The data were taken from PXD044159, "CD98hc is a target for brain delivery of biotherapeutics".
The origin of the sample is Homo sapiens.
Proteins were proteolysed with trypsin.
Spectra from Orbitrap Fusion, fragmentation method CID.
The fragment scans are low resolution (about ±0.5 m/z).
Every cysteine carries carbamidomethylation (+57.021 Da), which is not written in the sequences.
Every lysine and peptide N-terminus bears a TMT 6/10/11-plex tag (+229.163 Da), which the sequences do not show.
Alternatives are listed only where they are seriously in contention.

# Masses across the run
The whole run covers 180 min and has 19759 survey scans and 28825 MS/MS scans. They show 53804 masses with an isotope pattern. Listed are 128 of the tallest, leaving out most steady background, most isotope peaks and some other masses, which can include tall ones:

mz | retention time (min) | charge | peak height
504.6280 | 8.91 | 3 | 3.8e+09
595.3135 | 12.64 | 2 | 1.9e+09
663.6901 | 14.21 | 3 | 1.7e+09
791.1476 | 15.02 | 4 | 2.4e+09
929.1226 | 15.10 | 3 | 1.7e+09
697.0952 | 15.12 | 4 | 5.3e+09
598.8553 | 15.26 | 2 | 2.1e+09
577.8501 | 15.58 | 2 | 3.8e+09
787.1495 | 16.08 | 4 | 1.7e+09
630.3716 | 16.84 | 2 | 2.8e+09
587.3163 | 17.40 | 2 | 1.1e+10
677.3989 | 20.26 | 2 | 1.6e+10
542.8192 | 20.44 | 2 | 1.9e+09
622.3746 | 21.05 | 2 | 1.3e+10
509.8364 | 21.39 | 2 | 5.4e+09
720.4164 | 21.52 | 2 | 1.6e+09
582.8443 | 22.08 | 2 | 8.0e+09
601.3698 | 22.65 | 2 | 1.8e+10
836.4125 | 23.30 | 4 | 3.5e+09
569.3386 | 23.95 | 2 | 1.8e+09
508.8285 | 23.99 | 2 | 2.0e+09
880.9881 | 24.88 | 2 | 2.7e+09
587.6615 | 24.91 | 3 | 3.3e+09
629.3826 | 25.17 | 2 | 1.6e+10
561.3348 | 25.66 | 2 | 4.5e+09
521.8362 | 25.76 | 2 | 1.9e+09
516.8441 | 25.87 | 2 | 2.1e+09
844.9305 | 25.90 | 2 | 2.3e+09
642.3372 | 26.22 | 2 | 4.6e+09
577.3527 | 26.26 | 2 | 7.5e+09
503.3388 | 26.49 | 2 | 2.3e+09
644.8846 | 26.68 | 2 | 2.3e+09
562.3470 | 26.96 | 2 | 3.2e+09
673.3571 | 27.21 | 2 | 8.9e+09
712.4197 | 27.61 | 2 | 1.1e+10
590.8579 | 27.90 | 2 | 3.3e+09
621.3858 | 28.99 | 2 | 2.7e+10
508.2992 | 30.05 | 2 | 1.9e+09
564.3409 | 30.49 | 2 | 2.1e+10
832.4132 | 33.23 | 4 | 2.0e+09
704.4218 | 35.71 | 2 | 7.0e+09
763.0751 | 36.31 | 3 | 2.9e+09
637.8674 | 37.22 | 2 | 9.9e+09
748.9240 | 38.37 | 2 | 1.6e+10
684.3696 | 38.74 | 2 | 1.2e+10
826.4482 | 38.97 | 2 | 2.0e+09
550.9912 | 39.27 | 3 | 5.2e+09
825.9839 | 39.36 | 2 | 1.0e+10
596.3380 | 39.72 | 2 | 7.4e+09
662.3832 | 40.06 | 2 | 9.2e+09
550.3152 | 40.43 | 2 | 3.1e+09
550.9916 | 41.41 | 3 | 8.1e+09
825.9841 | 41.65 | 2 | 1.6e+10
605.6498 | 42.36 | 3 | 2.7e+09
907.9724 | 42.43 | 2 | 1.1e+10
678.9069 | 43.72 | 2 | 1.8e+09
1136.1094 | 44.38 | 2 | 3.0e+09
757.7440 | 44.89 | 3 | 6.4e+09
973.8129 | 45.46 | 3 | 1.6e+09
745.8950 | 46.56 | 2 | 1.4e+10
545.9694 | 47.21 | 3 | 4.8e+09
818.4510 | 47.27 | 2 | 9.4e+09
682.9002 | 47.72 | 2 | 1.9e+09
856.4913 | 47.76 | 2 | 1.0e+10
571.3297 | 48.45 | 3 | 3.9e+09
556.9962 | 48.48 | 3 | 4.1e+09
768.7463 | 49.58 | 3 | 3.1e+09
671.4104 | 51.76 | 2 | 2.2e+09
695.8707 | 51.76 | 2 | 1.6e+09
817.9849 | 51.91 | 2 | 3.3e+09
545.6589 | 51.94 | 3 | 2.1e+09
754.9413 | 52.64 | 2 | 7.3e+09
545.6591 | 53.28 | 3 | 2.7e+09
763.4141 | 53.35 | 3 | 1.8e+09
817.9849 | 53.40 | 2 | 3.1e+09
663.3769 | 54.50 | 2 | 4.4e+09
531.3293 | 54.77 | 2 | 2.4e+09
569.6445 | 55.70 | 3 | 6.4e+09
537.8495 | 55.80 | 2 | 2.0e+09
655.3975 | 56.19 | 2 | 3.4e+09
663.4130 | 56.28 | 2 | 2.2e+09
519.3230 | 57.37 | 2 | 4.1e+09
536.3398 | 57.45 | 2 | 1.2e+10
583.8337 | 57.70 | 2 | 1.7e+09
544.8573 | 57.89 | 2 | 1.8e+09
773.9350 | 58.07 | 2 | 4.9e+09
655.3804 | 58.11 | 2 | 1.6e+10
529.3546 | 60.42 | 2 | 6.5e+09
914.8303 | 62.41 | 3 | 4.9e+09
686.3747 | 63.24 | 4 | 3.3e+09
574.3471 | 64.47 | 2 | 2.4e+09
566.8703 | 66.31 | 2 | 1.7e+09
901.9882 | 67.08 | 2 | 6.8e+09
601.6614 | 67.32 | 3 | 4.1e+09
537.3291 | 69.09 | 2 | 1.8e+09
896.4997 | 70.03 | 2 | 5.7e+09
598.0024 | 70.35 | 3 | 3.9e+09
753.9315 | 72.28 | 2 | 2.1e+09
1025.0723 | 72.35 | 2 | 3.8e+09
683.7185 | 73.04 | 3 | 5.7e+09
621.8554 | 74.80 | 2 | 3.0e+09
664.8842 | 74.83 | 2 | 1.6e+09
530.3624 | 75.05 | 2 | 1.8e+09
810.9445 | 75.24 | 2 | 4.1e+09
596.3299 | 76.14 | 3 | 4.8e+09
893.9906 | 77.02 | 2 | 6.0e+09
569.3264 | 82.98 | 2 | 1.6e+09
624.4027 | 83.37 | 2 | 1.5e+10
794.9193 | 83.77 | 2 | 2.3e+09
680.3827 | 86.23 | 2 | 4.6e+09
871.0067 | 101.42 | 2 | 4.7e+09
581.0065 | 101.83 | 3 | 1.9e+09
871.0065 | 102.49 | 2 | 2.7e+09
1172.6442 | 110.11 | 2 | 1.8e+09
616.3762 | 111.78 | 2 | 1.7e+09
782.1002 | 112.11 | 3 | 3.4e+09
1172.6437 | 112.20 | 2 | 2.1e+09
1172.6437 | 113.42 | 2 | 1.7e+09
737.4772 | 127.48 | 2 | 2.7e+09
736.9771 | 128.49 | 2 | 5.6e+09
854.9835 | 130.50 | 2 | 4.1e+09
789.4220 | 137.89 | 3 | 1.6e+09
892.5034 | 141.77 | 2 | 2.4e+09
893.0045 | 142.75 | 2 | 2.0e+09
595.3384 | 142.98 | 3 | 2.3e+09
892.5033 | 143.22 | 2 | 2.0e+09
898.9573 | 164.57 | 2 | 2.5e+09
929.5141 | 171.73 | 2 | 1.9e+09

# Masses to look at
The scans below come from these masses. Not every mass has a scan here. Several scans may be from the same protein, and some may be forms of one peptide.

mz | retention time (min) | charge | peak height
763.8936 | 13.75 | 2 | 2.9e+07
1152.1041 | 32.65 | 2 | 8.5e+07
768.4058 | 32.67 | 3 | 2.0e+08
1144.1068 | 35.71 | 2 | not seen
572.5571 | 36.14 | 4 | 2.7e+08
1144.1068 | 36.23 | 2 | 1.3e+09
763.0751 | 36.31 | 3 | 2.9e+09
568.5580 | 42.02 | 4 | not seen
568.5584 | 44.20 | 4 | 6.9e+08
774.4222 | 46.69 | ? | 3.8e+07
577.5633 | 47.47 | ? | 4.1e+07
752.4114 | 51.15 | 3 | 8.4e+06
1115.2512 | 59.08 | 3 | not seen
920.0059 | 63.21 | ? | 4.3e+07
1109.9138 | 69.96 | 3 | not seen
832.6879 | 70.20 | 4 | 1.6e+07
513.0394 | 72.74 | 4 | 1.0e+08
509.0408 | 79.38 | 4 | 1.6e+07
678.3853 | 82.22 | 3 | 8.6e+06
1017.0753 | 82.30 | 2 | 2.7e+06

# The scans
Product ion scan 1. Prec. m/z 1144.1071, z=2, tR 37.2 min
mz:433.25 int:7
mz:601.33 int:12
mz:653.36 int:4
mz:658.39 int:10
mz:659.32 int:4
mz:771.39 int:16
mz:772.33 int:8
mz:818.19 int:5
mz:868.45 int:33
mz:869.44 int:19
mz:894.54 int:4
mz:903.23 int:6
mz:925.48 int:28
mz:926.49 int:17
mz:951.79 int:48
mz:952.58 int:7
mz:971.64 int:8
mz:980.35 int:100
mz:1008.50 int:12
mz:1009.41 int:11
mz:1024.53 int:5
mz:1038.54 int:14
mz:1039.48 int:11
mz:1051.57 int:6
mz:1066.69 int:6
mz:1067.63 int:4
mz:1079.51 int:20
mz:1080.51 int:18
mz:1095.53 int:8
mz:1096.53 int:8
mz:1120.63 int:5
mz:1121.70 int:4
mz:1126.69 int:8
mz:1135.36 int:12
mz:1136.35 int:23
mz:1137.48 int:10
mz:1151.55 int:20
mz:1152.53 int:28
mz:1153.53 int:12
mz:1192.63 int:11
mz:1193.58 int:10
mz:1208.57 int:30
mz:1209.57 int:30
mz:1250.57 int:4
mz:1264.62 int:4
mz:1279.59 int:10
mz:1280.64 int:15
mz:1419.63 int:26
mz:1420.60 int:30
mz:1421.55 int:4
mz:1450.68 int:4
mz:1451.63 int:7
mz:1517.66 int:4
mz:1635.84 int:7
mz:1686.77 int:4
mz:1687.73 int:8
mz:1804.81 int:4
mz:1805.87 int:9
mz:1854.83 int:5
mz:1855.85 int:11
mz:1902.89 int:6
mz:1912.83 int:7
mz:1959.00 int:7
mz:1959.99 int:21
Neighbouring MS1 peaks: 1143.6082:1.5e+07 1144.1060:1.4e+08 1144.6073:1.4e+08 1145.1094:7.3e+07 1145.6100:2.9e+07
Leading candidate: VGPP[+15.9949]GPSGNAGP[+15.9949]P[+15.9949]GPP[+15.9949]GPAGK 70% / another sequence or form 30%
Annotation:
* 433.25 = y2+
* 601.33 = y4+
* 658.39 = y5+
* 771.39 = y6+
* 868.45 = y7+
* 925.48 = y8+
* 1038.54 = y9+
* 1151.55 = y10+
* 1208.57 = y11+
* 1279.59 = y12+
* 1450.68 = y14+
* 1804.81 = y18+
* 951.79 = y19++
* 1959.00 = y20+
* 980.35 = y20++
* 653.36 = b5+
* 894.54 = b8+
* 1008.50 = b9+
* 1079.51 = b10+
* 1419.63 = b14+
* 1686.77 = b17+
* 1854.83 = b19+
* 1051.57 = a10+
* 1135.36 = precursor-H2O++
* 659.32 = y5+ iso1
* 772.33 = y6+ iso1
* 869.44 = y7+ iso1
* 926.49 = y8+ iso1
* 1039.48 = y9+ iso1

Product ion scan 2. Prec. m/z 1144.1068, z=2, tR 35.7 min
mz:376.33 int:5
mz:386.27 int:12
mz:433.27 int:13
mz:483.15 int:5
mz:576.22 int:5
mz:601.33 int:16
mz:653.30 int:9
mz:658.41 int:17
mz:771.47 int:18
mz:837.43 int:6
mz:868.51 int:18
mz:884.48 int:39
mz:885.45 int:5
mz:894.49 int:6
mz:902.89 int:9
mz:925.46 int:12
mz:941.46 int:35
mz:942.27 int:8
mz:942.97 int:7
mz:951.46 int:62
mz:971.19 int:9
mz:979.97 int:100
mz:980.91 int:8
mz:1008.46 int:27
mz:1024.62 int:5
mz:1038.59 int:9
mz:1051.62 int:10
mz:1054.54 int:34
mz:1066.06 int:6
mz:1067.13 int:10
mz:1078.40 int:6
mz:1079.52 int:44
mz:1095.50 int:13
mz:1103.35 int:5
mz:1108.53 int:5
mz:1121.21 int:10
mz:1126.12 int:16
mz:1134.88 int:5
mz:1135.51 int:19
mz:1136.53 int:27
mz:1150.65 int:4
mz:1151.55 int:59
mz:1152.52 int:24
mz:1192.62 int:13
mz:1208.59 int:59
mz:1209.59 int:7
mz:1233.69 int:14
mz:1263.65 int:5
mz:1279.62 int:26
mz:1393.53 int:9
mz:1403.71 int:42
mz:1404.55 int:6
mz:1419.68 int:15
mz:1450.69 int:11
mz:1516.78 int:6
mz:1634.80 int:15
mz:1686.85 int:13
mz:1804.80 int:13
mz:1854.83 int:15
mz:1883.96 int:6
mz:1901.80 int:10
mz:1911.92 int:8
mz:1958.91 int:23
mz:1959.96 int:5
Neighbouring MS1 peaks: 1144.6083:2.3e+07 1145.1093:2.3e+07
Leading candidate: VGPP[+15.9949]GPSGNAGPP[+15.9949]GP[+15.9949]P[+15.9949]GPAGK 55% / VGPP[+15.9949]GPSGNAGP[+15.9949]P[+15.9949]GPP[+15.9949]GPAGK 20% / another sequence or form 25%
The doubt is over which residue is modified.
Annotation, assuming the first:
* 376.33 = y1+
* 433.27 = y2+
* 601.33 = y4+
* 658.41 = y5+
* 771.47 = y6+
* 884.48 = y7+
* 941.46 = y8+
* 1054.54 = y9+
* 1151.55 = y10+
* 576.22 = y10++
* 1208.59 = y11+
* 1279.62 = y12+
* 1393.53 = y13+
* 1450.69 = y14+
* 1634.80 = y16+
* 1804.80 = y18+
* 902.89 = y18++
* 1901.80 = y19+
* 951.46 = y19++
* 1958.91 = y20+
* 979.97 = y20++
* 386.27 = b2+
* 483.15 = b3+
* 653.30 = b5+
* 837.43 = b7+
* 894.49 = b8+
* 1008.46 = b9+
* 1079.52 = b10+
* 1136.53 = b11+
* 1233.69 = b12+
* 1403.71 = b14+
* 1516.78 = b15+
* 1686.85 = b17+
* 1854.83 = b19+
* 1911.92 = b20+
* 1108.53 = a11+
* 885.45 = y7+ iso1
* 942.27 = y8+ iso1
* 1152.52 = y10+ iso1
* 1209.59 = y11+ iso1
* 1404.55 = b14+ iso1
* 1959.96 = y20+ iso1

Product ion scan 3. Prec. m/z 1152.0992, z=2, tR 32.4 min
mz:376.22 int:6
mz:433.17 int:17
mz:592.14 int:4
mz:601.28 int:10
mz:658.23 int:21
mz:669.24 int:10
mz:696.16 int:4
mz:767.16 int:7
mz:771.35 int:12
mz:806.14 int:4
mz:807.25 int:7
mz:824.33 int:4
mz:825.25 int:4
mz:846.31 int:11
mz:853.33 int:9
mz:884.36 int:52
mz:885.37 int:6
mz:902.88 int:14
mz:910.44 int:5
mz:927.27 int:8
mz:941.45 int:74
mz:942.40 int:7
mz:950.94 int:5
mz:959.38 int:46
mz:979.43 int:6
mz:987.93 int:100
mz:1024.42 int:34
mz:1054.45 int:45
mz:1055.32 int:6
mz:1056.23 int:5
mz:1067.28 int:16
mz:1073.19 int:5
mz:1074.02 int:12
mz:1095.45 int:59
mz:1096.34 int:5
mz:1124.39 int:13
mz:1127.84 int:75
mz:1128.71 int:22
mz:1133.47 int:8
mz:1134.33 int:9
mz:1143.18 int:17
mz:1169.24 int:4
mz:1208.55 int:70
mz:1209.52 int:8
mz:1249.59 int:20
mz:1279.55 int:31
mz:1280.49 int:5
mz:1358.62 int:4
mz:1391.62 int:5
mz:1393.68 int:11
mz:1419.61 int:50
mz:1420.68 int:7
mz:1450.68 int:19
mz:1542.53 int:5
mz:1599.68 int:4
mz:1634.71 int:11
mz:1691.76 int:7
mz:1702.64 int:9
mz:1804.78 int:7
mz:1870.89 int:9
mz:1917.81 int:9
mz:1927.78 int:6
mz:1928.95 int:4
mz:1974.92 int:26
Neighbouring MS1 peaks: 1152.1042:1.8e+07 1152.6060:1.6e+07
Leading candidate: VGP[+15.9949]P[+15.9949]GPSGNAGPP[+15.9949]GP[+15.9949]P[+15.9949]GPAGK 90%
Annotation:
* 376.22 = y1+
* 433.17 = y2+
* 601.28 = y4+
* 658.23 = y5+
* 771.35 = y6+
* 884.36 = y7+
* 941.45 = y8+
* 1054.45 = y9+
* 1208.55 = y11+
* 1279.55 = y12+
* 1393.68 = y13+
* 1450.68 = y14+
* 1634.71 = y16+
* 1691.76 = y17+
* 846.31 = y17++
* 1804.78 = y18+
* 902.88 = y18++
* 1917.81 = y19+
* 959.38 = y19++
* 1974.92 = y20+
* 987.93 = y20++
* 669.24 = b5+
* 853.33 = b7+
* 910.44 = b8+
* 1024.42 = b9+
* 1095.45 = b10+
* 1249.59 = b12+
* 1419.61 = b14+
* 1702.64 = b17+
* 1870.89 = b19+
* 1927.78 = b20+
* 1133.47 = y10-H2O+
* 1124.39 = a11+
* 1391.62 = a14+
* 1143.18 = precursor-H2O++
* 885.37 = y7+ iso1
* 942.40 = y8+ iso1
* 1055.32 = y9+ iso1
* 1096.34 = b10+ iso1
* 1209.52 = y11+ iso1
* 1280.49 = y12+ iso1
* 1420.68 = b14+ iso1
* 1928.95 = b20+ iso1

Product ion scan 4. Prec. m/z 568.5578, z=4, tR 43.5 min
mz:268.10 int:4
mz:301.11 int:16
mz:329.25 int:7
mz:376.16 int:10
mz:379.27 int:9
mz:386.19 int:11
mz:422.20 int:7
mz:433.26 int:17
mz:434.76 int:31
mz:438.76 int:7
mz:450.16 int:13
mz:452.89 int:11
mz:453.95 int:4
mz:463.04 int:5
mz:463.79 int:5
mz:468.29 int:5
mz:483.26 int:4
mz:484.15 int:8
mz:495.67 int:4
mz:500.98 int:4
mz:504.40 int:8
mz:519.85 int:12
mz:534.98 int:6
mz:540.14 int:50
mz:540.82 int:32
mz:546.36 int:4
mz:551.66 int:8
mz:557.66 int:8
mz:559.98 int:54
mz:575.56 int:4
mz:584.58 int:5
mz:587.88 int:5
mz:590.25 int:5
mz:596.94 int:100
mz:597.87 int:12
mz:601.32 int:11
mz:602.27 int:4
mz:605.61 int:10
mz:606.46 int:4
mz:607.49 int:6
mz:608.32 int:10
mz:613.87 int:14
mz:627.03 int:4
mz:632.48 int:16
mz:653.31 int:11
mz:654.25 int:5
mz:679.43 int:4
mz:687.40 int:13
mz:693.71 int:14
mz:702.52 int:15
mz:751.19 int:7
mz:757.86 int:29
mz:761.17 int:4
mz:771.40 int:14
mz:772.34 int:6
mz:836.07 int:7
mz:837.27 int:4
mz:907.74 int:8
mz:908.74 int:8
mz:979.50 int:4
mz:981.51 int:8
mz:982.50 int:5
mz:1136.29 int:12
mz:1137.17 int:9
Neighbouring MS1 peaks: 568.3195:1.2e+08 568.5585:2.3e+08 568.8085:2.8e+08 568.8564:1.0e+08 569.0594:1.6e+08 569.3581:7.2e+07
Against scan 3, this peptide measures about 31.98 Da lighter. The peaks in common include that scan's y1+, y2+, y4+ and y6+.
Leading candidate: VGPP[+15.9949]GPSGNAGPP[+15.9949]GPP[+15.9949]GPAGK 70% / another sequence or form 30%
Annotation:
* 376.16 = y1+
* 433.26 = y2+
* 504.40 = y3+
* 601.32 = y4+
* 771.40 = y6+
* 434.76 = y7++
* 519.85 = y9++
* 596.94 = y11++
* 632.48 = y12++
* 329.25 = b1+
* 386.19 = b2+
* 483.26 = b3+
* 653.31 = b5+
* 540.14 = b10++
* 702.52 = b14++
* 608.32 = b12-H2O++
* 301.11 = y4++ or a1+
* 559.98 = b11-H2O++ or y10-NH3++
* 602.27 = y4+ iso1
* 654.25 = b5+ iso1
* 772.34 = y6+ iso1

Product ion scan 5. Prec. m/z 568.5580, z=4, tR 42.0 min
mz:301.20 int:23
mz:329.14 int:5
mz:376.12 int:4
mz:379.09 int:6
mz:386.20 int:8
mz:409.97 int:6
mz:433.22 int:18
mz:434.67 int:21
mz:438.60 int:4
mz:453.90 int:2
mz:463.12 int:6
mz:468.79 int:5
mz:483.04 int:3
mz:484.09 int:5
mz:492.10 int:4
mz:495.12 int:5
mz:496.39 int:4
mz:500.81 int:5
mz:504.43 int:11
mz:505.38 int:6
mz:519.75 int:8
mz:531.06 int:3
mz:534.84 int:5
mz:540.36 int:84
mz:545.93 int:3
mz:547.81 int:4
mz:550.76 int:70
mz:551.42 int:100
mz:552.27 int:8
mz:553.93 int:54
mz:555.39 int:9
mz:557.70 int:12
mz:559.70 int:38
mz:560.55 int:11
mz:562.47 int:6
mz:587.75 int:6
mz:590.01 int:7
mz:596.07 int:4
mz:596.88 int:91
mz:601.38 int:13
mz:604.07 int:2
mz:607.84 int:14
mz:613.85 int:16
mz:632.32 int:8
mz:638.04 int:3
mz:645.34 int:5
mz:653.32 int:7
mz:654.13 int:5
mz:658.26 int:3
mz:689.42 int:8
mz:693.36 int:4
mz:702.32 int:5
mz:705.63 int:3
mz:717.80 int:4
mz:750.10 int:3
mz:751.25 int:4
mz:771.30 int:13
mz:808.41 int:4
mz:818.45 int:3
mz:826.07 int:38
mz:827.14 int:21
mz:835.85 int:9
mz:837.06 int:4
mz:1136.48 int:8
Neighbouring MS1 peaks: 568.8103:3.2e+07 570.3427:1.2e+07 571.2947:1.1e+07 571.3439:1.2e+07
Compared with scan 3, this peptide measures about 31.98 Da lighter. Recurring here: scan 3's y1+, y2+, y4+, y5+ and y6+.
Leading candidate: VGPP[+15.9949]GPSGNAGPP[+15.9949]GPP[+15.9949]GPAGK 70% / another sequence or form 30%
Annotation:
* 376.12 = y1+
* 433.22 = y2+
* 504.43 = y3+
* 601.38 = y4+
* 658.26 = y5+
* 771.30 = y6+
* 434.67 = y7++
* 596.88 = y11++
* 632.32 = y12++
* 689.42 = y13++
* 717.80 = y14++
* 329.14 = b1+
* 386.20 = b2+
* 653.32 = b5+
* 540.36 = b10++
* 1136.48 = b11+
* 702.32 = b14++
* 835.85 = b17++
* 559.70 = b11-H2O++
* 301.20 = a1+ or y4++

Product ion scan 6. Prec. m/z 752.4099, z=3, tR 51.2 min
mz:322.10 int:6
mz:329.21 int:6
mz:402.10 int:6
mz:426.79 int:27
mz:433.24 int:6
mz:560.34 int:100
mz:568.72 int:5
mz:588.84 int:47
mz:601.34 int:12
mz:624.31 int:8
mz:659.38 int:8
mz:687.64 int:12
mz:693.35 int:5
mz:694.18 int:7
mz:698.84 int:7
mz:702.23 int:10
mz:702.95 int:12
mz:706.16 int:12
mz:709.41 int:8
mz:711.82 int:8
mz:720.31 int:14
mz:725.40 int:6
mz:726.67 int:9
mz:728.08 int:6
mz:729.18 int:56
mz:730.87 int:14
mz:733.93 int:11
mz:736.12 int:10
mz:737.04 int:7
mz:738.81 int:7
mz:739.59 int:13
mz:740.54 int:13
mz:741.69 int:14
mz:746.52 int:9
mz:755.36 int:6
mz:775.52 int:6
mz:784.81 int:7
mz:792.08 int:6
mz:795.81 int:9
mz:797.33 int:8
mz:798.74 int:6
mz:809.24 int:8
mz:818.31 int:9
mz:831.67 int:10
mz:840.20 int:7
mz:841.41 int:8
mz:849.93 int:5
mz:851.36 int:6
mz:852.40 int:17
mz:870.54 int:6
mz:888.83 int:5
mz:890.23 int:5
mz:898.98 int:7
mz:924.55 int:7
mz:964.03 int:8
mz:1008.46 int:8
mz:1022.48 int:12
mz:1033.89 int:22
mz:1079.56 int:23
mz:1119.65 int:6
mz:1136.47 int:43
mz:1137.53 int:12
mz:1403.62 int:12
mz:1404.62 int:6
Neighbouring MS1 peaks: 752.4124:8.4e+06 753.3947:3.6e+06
Compared with scan 3, the neutral mass is about 47.98 Da lighter. Recurring here: scan 3's y2+ and y4+. Moved by the same mass, divided by the ion's charge: that scan's y20++ to 964.03.
Leading candidate: VGPP[+15.9949]GPSGNAGPP[+15.9949]GPPGPAGK 60% / another sequence or form 40%
Annotation:
* 433.24 = y2+
* 601.34 = y4+
* 755.36 = y6+
* 852.40 = y7+
* 426.79 = y7++
* 1022.48 = y9+
* 1119.65 = y10+
* 560.34 = y10++
* 588.84 = y11++
* 624.31 = y12++
* 964.03 = y20++
* 329.21 = b1+
* 1008.46 = b9+
* 1079.56 = b10+
* 1136.47 = b11+
* 568.72 = b11++
* 1403.62 = b14+
* 702.23 = b14++
* 693.35 = b14-H2O++
* 746.52 = precursor-H2O+++
* 1137.53 = b11+ iso1
* 1404.62 = b14+ iso1

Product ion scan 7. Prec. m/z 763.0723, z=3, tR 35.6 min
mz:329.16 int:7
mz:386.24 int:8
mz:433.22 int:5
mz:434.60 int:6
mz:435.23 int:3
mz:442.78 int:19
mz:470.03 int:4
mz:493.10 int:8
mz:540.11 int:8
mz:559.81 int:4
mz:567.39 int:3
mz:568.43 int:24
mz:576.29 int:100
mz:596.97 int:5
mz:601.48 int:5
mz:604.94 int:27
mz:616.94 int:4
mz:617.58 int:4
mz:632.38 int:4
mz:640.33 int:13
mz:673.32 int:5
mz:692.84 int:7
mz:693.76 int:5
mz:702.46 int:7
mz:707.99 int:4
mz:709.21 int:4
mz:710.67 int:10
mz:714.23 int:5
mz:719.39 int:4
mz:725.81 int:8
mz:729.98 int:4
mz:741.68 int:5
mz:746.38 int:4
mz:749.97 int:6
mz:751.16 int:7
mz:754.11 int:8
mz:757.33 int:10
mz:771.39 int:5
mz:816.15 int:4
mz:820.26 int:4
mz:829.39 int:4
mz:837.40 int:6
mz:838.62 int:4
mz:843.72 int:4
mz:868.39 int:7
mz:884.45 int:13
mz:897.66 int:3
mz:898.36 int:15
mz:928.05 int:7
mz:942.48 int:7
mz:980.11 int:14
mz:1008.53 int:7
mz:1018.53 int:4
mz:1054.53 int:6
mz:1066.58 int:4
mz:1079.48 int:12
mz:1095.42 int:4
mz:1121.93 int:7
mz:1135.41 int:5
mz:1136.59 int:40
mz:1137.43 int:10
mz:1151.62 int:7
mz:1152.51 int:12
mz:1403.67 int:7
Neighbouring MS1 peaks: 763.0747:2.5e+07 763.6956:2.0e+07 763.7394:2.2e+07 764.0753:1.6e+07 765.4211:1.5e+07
Relative to scan 3, the neutral mass is about 15.99 Da lighter. Shared peaks include that scan's y2+, y4+, y6+, y7+ and y9+. Moved by the same mass, divided by the ion's charge: scan 3's b7+ to 837.40, b9+ to 1008.53, b10+ to 1079.48, b14+ to 1403.67, y20++ to 980.11.
Leading candidate: VGPP[+15.9949]GPSGNAGPP[+15.9949]GP[+15.9949]P[+15.9949]GPAGK 65% / another sequence or form 35%
Annotation:
* 433.22 = y2+
* 601.48 = y4+
* 771.39 = y6+
* 884.45 = y7+
* 442.78 = y7++
* 1054.53 = y9+
* 1151.62 = y10+
* 576.29 = y10++
* 604.94 = y11++
* 725.81 = y14++
* 980.11 = y20++
* 329.16 = b1+
* 386.24 = b2+
* 837.40 = b7+
* 1008.53 = b9+
* 1079.48 = b10+
* 1136.59 = b11+
* 1403.67 = b14+
* 702.46 = b14++
* 928.05 = b19++
* 640.33 = y12++ or y5-H2O+
* 757.33 = precursor-H2O+++
* 1137.43 = b11+ iso1

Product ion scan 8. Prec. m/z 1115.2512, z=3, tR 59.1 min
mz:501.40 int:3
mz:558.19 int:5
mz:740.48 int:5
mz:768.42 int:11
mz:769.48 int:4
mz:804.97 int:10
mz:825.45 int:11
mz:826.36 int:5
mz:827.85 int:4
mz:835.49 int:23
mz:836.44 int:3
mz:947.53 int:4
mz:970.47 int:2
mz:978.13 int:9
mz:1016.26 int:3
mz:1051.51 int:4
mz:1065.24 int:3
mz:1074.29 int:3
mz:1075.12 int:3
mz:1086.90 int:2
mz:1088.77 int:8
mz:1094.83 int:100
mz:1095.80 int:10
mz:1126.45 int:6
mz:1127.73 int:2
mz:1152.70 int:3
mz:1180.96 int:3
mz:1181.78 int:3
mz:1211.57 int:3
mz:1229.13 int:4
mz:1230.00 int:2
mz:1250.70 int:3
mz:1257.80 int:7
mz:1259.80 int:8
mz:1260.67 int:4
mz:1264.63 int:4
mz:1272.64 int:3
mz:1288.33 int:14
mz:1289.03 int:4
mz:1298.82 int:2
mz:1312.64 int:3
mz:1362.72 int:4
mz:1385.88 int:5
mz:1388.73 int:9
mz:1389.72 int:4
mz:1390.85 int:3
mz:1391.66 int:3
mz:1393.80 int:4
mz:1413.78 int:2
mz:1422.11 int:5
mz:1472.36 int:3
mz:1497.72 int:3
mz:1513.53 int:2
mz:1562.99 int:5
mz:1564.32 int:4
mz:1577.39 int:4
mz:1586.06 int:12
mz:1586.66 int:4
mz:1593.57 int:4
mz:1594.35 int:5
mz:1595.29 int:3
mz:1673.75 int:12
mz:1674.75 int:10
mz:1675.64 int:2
Leading candidate: no confident match

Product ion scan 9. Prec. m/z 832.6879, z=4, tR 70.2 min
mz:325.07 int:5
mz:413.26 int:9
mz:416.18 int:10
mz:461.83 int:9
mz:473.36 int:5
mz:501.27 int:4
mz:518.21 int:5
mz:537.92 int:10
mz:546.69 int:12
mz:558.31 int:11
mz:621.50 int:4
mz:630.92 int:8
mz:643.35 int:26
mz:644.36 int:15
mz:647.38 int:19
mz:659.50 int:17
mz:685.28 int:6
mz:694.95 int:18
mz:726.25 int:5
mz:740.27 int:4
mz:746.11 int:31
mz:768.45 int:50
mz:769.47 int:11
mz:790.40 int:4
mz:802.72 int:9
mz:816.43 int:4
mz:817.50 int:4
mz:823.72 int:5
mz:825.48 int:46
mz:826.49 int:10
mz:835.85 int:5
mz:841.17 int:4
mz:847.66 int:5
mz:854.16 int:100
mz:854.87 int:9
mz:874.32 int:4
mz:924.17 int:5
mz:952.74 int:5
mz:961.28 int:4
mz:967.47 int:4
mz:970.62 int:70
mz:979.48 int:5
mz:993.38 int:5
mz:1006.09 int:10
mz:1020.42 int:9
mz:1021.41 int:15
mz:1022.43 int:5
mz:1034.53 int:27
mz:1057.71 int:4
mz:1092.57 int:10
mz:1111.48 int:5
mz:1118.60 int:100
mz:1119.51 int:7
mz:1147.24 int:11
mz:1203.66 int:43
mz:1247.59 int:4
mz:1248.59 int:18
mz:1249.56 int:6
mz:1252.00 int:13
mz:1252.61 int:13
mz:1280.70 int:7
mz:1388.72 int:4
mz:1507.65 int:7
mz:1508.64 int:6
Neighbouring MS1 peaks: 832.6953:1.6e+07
Leading candidate: GLTGPIGPP[+15.9949]GPAGAP[+15.9949]GDKGESGPSGPAGPTGAR 35% / another sequence or form 65%
Annotation:
* 726.25 = y8+
* 967.47 = y11+
* 1111.48 = y13+
* 970.62 = y19++
* 647.38 = y19+++
* 1006.09 = y20++
* 1034.53 = y21++
* 1118.60 = y23++
* 746.11 = y23+++
* 1147.24 = y24++
* 1203.66 = y25++
* 802.72 = y25+++
* 1252.61 = y26++
* 854.16 = y27+++
* 768.45 = b6+
* 825.48 = b7+
* 413.26 = b7++
* 461.83 = b8++
* 1092.57 = b10+
* 659.50 = b13++
* 1388.72 = b14+
* 694.95 = b14++
* 473.36 = a3+
* 558.31 = y6+ or b4+
* 769.47 = b6+ iso1
* 826.49 = b7+ iso1

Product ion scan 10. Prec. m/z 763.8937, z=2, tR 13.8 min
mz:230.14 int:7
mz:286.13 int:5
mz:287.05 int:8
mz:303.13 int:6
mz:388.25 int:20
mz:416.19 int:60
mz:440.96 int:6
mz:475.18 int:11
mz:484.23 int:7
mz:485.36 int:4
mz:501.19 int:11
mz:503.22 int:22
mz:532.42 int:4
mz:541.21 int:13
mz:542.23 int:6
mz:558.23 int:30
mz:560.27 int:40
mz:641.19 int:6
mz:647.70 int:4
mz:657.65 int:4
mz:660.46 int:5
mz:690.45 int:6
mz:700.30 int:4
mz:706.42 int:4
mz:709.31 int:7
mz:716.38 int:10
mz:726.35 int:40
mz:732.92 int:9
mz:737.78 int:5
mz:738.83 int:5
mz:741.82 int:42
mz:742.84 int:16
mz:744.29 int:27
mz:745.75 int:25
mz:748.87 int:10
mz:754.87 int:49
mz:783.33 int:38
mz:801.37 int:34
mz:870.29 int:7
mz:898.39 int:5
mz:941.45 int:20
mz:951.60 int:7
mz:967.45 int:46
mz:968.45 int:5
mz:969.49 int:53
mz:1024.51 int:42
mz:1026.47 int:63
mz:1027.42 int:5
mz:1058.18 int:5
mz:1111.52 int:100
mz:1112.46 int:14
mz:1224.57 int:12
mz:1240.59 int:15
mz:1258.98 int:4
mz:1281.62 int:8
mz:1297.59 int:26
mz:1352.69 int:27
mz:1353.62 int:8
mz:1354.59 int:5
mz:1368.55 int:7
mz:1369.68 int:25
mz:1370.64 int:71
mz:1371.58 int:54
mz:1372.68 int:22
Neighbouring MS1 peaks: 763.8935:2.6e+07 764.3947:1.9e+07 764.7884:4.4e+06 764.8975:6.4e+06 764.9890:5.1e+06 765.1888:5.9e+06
Leading candidate: GESGPSGPAGPTGAR 99%
Annotation:
* 303.13 = y3+
* 501.19 = y5+
* 558.23 = y6+
* 726.35 = y8+
* 783.33 = y9+
* 967.45 = y11+
* 1024.51 = y12+
* 1111.52 = y13+
* 1240.59 = y14+
* 287.05 = b1+
* 416.19 = b2+
* 503.22 = b3+
* 560.27 = b4+
* 744.29 = b6+
* 801.37 = b7+
* 898.39 = b8+
* 969.49 = b9+
* 1026.47 = b10+
* 1224.57 = b12+
* 1281.62 = b13+
* 1352.69 = b14+
* 286.13 = y3-NH3+
* 541.21 = y6-NH3+
* 709.31 = y8-NH3+
* 388.25 = a2+
* 716.38 = a6+
* 941.45 = a9+
* 475.18 = a3+ or y11-H2O++
* 754.87 = precursor-H2O++
* 968.45 = y11+ iso1
* 1027.42 = b10+ iso1
* 1112.46 = y13+ iso1
* 1353.62 = b14+ iso1

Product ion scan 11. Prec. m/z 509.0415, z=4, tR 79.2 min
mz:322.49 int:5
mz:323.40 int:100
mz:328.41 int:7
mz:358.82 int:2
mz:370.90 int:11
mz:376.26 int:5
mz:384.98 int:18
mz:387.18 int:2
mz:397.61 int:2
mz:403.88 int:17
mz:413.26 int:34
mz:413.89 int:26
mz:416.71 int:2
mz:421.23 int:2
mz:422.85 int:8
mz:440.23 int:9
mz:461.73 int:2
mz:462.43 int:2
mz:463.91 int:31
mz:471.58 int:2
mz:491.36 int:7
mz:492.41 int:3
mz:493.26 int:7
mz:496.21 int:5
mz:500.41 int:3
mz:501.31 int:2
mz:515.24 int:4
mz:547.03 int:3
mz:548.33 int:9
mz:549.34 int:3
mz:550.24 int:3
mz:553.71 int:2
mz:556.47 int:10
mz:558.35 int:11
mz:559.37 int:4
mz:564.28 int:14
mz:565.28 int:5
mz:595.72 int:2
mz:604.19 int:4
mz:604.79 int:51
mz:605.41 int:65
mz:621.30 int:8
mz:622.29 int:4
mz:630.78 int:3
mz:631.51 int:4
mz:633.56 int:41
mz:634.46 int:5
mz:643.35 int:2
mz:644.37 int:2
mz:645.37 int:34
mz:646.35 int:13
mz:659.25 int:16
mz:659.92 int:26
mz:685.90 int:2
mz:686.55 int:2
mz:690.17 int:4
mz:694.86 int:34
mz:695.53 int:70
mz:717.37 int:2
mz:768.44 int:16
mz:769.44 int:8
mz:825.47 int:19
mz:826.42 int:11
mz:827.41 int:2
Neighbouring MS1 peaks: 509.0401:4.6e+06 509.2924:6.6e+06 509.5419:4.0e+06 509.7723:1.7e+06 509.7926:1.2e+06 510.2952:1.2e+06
Leading candidate: GLTGPIGPP[+15.9949]GPAGAPGDK 70% / another sequence or form 30%
Annotation:
* 376.26 = y1+
* 548.33 = y3+
* 645.37 = y4+
* 323.40 = y4++
* 422.85 = y7++
* 556.47 = y10++
* 604.79 = y11++
* 633.56 = y12++
* 558.35 = b4+
* 768.44 = b6+
* 384.98 = b6++
* 825.47 = b7+
* 413.26 = b7++
* 659.25 = b13++
* 694.86 = b14++
* 549.34 = y3+ iso1
* 559.37 = b4+ iso1
* 646.35 = y4+ iso1
* 769.44 = b6+ iso1

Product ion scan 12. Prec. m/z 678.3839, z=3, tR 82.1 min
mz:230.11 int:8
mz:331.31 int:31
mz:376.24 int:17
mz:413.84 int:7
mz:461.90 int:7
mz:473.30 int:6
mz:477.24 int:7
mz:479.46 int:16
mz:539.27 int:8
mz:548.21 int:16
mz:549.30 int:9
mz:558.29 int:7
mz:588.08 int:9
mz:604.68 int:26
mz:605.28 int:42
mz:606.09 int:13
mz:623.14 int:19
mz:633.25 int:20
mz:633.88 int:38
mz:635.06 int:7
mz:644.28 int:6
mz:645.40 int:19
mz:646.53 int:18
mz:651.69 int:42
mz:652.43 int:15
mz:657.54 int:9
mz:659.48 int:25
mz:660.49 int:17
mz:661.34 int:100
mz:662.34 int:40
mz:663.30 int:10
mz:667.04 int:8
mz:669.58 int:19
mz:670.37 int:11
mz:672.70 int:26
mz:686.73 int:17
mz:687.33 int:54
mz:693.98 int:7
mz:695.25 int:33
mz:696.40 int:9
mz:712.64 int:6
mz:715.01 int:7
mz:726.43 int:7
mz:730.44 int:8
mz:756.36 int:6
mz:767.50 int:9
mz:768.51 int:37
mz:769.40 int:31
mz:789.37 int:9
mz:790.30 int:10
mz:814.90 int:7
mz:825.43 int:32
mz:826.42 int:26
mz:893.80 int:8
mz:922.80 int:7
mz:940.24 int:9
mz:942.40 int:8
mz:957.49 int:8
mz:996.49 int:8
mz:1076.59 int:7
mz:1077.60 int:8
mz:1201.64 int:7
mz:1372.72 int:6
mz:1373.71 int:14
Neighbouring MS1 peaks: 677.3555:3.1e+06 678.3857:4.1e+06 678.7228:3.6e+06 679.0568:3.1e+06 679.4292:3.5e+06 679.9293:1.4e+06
Leading candidate: GLTGPIGPPGPAGAP[+15.9949]GDK 75% / another sequence or form 25%
Annotation:
* 376.24 = y1+
* 548.21 = y3+
* 661.34 = y4+
* 331.31 = y4++
* 789.37 = y6+
* 957.49 = y8+
* 479.46 = y8++
* 605.28 = y11++
* 633.25 = y12++
* 558.29 = b4+
* 768.51 = b6+
* 825.43 = b7+
* 1076.59 = b10+
* 539.27 = b10++
* 623.14 = b12++
* 651.69 = b13++
* 1372.72 = b14+
* 687.33 = b14++
* 644.28 = y4-NH3+
* 996.49 = y9-H2O+
* 672.70 = precursor-H2O+++
* 662.34 = y4+ iso1

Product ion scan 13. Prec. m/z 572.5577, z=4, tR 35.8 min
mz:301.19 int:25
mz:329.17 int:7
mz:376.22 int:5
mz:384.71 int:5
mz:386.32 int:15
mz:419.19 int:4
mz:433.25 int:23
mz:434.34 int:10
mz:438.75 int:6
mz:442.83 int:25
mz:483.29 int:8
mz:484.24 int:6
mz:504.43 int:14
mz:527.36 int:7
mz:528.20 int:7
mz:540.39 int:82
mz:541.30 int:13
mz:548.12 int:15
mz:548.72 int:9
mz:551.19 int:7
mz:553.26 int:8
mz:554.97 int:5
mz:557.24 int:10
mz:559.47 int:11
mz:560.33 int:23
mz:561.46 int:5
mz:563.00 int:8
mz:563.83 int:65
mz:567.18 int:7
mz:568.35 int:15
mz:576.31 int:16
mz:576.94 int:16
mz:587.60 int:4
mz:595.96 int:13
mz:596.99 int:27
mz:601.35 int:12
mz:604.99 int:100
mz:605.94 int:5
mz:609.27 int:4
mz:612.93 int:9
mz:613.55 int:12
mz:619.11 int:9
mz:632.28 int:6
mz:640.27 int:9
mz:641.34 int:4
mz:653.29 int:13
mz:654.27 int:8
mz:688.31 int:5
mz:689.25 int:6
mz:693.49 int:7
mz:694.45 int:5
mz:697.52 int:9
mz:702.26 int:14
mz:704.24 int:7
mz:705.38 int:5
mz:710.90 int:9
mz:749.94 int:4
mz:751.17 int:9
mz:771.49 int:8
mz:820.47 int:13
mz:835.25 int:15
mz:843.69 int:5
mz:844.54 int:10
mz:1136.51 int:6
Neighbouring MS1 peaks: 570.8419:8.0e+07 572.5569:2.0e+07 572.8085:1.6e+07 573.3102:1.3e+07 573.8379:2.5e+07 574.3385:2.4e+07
Compared with scan 3, the neutral mass is about 15.98 Da lighter. Recurring here: scan 3's y1+, y2+, y4+ and y6+. Moved by the same mass: scan 3's b5+ to 653.29.
Leading candidate: VGPP[+15.9949]GPSGNAGPP[+15.9949]GP[+15.9949]P[+15.9949]GPAGK 65% / another sequence or form 35%
Annotation:
* 376.22 = y1+
* 433.25 = y2+
* 504.43 = y3+
* 601.35 = y4+
* 771.49 = y6+
* 442.83 = y7++
* 576.31 = y10++
* 604.99 = y11++
* 697.52 = y13++
* 329.17 = b1+
* 483.29 = b3+
* 653.29 = b5+
* 540.39 = b10++
* 1136.51 = b11+
* 702.26 = b14++
* 693.49 = b14-H2O++
* 749.94 = b15-H2O++
* 301.19 = a1+ or y4++
* 386.32 = b2+ or y6++
* 640.27 = y12++ or y5-H2O+

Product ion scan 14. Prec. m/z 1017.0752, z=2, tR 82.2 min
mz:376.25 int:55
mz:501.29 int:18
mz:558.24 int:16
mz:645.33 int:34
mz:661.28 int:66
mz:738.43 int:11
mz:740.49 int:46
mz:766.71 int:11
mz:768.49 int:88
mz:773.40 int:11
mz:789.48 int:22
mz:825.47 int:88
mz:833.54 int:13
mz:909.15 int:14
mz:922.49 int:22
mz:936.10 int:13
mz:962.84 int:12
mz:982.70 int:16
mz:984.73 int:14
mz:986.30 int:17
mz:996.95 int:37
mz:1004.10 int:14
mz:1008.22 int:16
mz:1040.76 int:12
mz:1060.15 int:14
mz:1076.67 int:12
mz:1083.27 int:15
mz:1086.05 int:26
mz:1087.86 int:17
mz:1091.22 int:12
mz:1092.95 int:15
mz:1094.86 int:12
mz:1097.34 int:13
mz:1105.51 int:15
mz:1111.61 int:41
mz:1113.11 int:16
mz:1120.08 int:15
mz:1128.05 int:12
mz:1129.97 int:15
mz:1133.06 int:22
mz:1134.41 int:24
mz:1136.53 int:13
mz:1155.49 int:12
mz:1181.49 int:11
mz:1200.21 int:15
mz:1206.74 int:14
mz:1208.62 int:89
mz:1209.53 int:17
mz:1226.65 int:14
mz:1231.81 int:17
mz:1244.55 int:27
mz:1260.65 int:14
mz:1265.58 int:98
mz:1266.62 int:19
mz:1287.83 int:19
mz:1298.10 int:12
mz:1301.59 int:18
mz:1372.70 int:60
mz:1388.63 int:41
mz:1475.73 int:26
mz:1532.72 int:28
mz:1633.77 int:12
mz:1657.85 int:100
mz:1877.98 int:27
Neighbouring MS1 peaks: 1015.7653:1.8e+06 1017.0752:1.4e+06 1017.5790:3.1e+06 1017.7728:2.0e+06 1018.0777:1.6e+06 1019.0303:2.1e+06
Leading candidate: GLTGPIGPPGPAGAP[+15.9949]GDK 70% / another sequence or form 30%
Annotation:
* 376.25 = y1+
* 661.28 = y4+
* 789.48 = y6+
* 1111.61 = y10+
* 1208.62 = y11+
* 1265.58 = y12+
* 1475.73 = y14+
* 738.43 = y14++
* 1532.72 = y15+
* 1633.77 = y16+
* 501.29 = b3+
* 558.24 = b4+
* 768.49 = b6+
* 825.47 = b7+
* 922.49 = b8+
* 1076.67 = b10+
* 1244.55 = b12+
* 1301.59 = b13+
* 1372.70 = b14+
* 1657.85 = b17+
* 1226.65 = b12-H2O+
* 740.49 = a6+
* 1008.22 = precursor-H2O++
* 1209.53 = y11+ iso1
* 1266.62 = y12+ iso1

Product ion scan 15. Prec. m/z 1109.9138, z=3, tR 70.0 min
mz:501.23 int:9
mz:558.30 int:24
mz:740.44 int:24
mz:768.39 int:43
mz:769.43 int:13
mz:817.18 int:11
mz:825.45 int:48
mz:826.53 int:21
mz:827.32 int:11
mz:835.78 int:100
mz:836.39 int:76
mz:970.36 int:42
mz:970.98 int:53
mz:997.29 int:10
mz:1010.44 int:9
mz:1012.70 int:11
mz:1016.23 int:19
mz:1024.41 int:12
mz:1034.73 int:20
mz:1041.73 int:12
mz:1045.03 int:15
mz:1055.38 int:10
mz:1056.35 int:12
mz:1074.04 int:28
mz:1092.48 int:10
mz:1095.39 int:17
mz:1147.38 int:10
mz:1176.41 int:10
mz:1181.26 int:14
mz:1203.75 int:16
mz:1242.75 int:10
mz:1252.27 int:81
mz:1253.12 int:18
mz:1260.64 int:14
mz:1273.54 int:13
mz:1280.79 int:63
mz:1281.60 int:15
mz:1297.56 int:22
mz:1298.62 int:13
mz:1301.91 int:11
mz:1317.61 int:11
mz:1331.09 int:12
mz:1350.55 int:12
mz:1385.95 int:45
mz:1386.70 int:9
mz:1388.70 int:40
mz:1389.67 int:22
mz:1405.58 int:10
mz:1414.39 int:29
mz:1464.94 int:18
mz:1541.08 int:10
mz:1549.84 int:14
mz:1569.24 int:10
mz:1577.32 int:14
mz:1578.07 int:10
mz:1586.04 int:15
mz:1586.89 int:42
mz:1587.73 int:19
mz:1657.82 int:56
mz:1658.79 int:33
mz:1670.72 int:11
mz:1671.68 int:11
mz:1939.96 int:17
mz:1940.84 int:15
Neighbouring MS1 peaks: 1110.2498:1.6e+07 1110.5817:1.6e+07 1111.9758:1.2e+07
Leading candidate: no confident match

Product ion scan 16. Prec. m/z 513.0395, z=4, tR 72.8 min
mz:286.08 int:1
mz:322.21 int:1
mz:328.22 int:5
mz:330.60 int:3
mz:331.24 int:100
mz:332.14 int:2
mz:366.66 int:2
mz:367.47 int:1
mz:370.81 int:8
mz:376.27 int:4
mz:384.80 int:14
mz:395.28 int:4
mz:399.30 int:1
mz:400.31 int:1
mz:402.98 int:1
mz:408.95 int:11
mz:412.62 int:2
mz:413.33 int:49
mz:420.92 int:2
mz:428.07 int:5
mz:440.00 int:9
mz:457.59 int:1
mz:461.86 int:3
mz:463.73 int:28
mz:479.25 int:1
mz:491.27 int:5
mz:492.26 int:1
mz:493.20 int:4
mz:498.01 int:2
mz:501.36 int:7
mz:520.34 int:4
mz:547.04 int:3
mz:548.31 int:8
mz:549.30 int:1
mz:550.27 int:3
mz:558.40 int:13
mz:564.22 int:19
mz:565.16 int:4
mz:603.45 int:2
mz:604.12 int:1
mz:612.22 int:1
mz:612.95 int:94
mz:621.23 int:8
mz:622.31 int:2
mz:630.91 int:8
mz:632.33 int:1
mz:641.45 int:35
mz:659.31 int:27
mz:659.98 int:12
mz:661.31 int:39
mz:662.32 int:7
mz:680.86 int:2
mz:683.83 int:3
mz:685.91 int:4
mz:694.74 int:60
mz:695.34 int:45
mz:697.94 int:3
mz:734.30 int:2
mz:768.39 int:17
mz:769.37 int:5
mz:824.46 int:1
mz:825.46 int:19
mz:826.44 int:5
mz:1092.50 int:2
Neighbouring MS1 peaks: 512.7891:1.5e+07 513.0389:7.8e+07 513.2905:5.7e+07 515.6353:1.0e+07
Leading candidate: GLTGPIGPP[+15.9949]GPAGAP[+15.9949]GDK 70% / another sequence or form 30%
Annotation:
* 376.27 = y1+
* 491.27 = y2+
* 548.31 = y3+
* 661.31 = y4+
* 331.24 = y4++
* 395.28 = y6++
* 564.22 = y10++
* 612.95 = y11++
* 641.45 = y12++
* 697.94 = y13++
* 501.36 = b3+
* 558.40 = b4+
* 768.39 = b6+
* 384.80 = b6++
* 413.33 = b7++
* 547.04 = b10++
* 630.91 = b12++
* 659.31 = b13++
* 694.74 = b14++
* 685.91 = b14-H2O++
* 825.46 = b7+ or y16++
* 492.26 = y2+ iso1
* 549.30 = y3+ iso1
* 662.32 = y4+ iso1
* 769.37 = b6+ iso1

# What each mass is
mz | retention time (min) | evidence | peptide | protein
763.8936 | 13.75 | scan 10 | GESGPSGPAGPTGAR | COL1A1
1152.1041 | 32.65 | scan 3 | VGP[+15.9949]P[+15.9949]GPSGNAGPP[+15.9949]GP[+15.9949]P[+15.9949]GPAGK | COL1A1
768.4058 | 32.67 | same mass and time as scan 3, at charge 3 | VGP[+15.9949]P[+15.9949]GPSGNAGPP[+15.9949]GP[+15.9949]P[+15.9949]GPAGK | COL1A1
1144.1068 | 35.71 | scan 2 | VGPP[+15.9949]GPSGNAGPP[+15.9949]GP[+15.9949]P[+15.9949]GPAGK (uncertain) | COL1A1, if the peptide is right
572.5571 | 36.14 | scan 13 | VGPP[+15.9949]GPSGNAGPP[+15.9949]GP[+15.9949]P[+15.9949]GPAGK (uncertain) | COL1A1, if the peptide is right
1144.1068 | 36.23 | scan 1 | VGPP[+15.9949]GPSGNAGP[+15.9949]P[+15.9949]GPP[+15.9949]GPAGK (uncertain) | COL1A1, if the peptide is right
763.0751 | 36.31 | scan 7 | VGPP[+15.9949]GPSGNAGPP[+15.9949]GP[+15.9949]P[+15.9949]GPAGK (uncertain) | COL1A1, if the peptide is right
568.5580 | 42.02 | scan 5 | VGPP[+15.9949]GPSGNAGPP[+15.9949]GPP[+15.9949]GPAGK (uncertain) | COL1A1, if the peptide is right
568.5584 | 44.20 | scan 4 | VGPP[+15.9949]GPSGNAGPP[+15.9949]GPP[+15.9949]GPAGK (uncertain) | COL1A1, if the peptide is right
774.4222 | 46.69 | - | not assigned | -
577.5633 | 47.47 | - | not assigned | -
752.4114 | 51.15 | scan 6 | VGPP[+15.9949]GPSGNAGPP[+15.9949]GPPGPAGK (uncertain) | COL1A1, if the peptide is right
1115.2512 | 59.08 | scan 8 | not assigned | -
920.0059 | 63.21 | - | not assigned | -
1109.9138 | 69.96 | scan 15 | not assigned | -
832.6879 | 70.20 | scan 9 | GLTGPIGPP[+15.9949]GPAGAP[+15.9949]GDKGESGPSGPAGPTGAR (only a guess) | COL1A1, if the peptide is right
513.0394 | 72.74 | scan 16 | GLTGPIGPP[+15.9949]GPAGAP[+15.9949]GDK (uncertain) | COL1A1, if the peptide is right
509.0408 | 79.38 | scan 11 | GLTGPIGPP[+15.9949]GPAGAPGDK (uncertain) | COL1A1, if the peptide is right
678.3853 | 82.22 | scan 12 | GLTGPIGPPGPAGAP[+15.9949]GDK (uncertain) | COL1A1, if the peptide is right
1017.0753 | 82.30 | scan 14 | GLTGPIGPPGPAGAP[+15.9949]GDK (uncertain) | COL1A1, if the peptide is right

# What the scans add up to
- Scans 3 and 10: 2 peptides of Collagen alpha-1(I) chain (COL1A1, P02452). These scans cover residues 782-796 and 883-903 of its 1464 residues. Scans 1, 2, 4, 5, 6, 7, 9, 11, 12, 13, 14 and 16 may belong here too.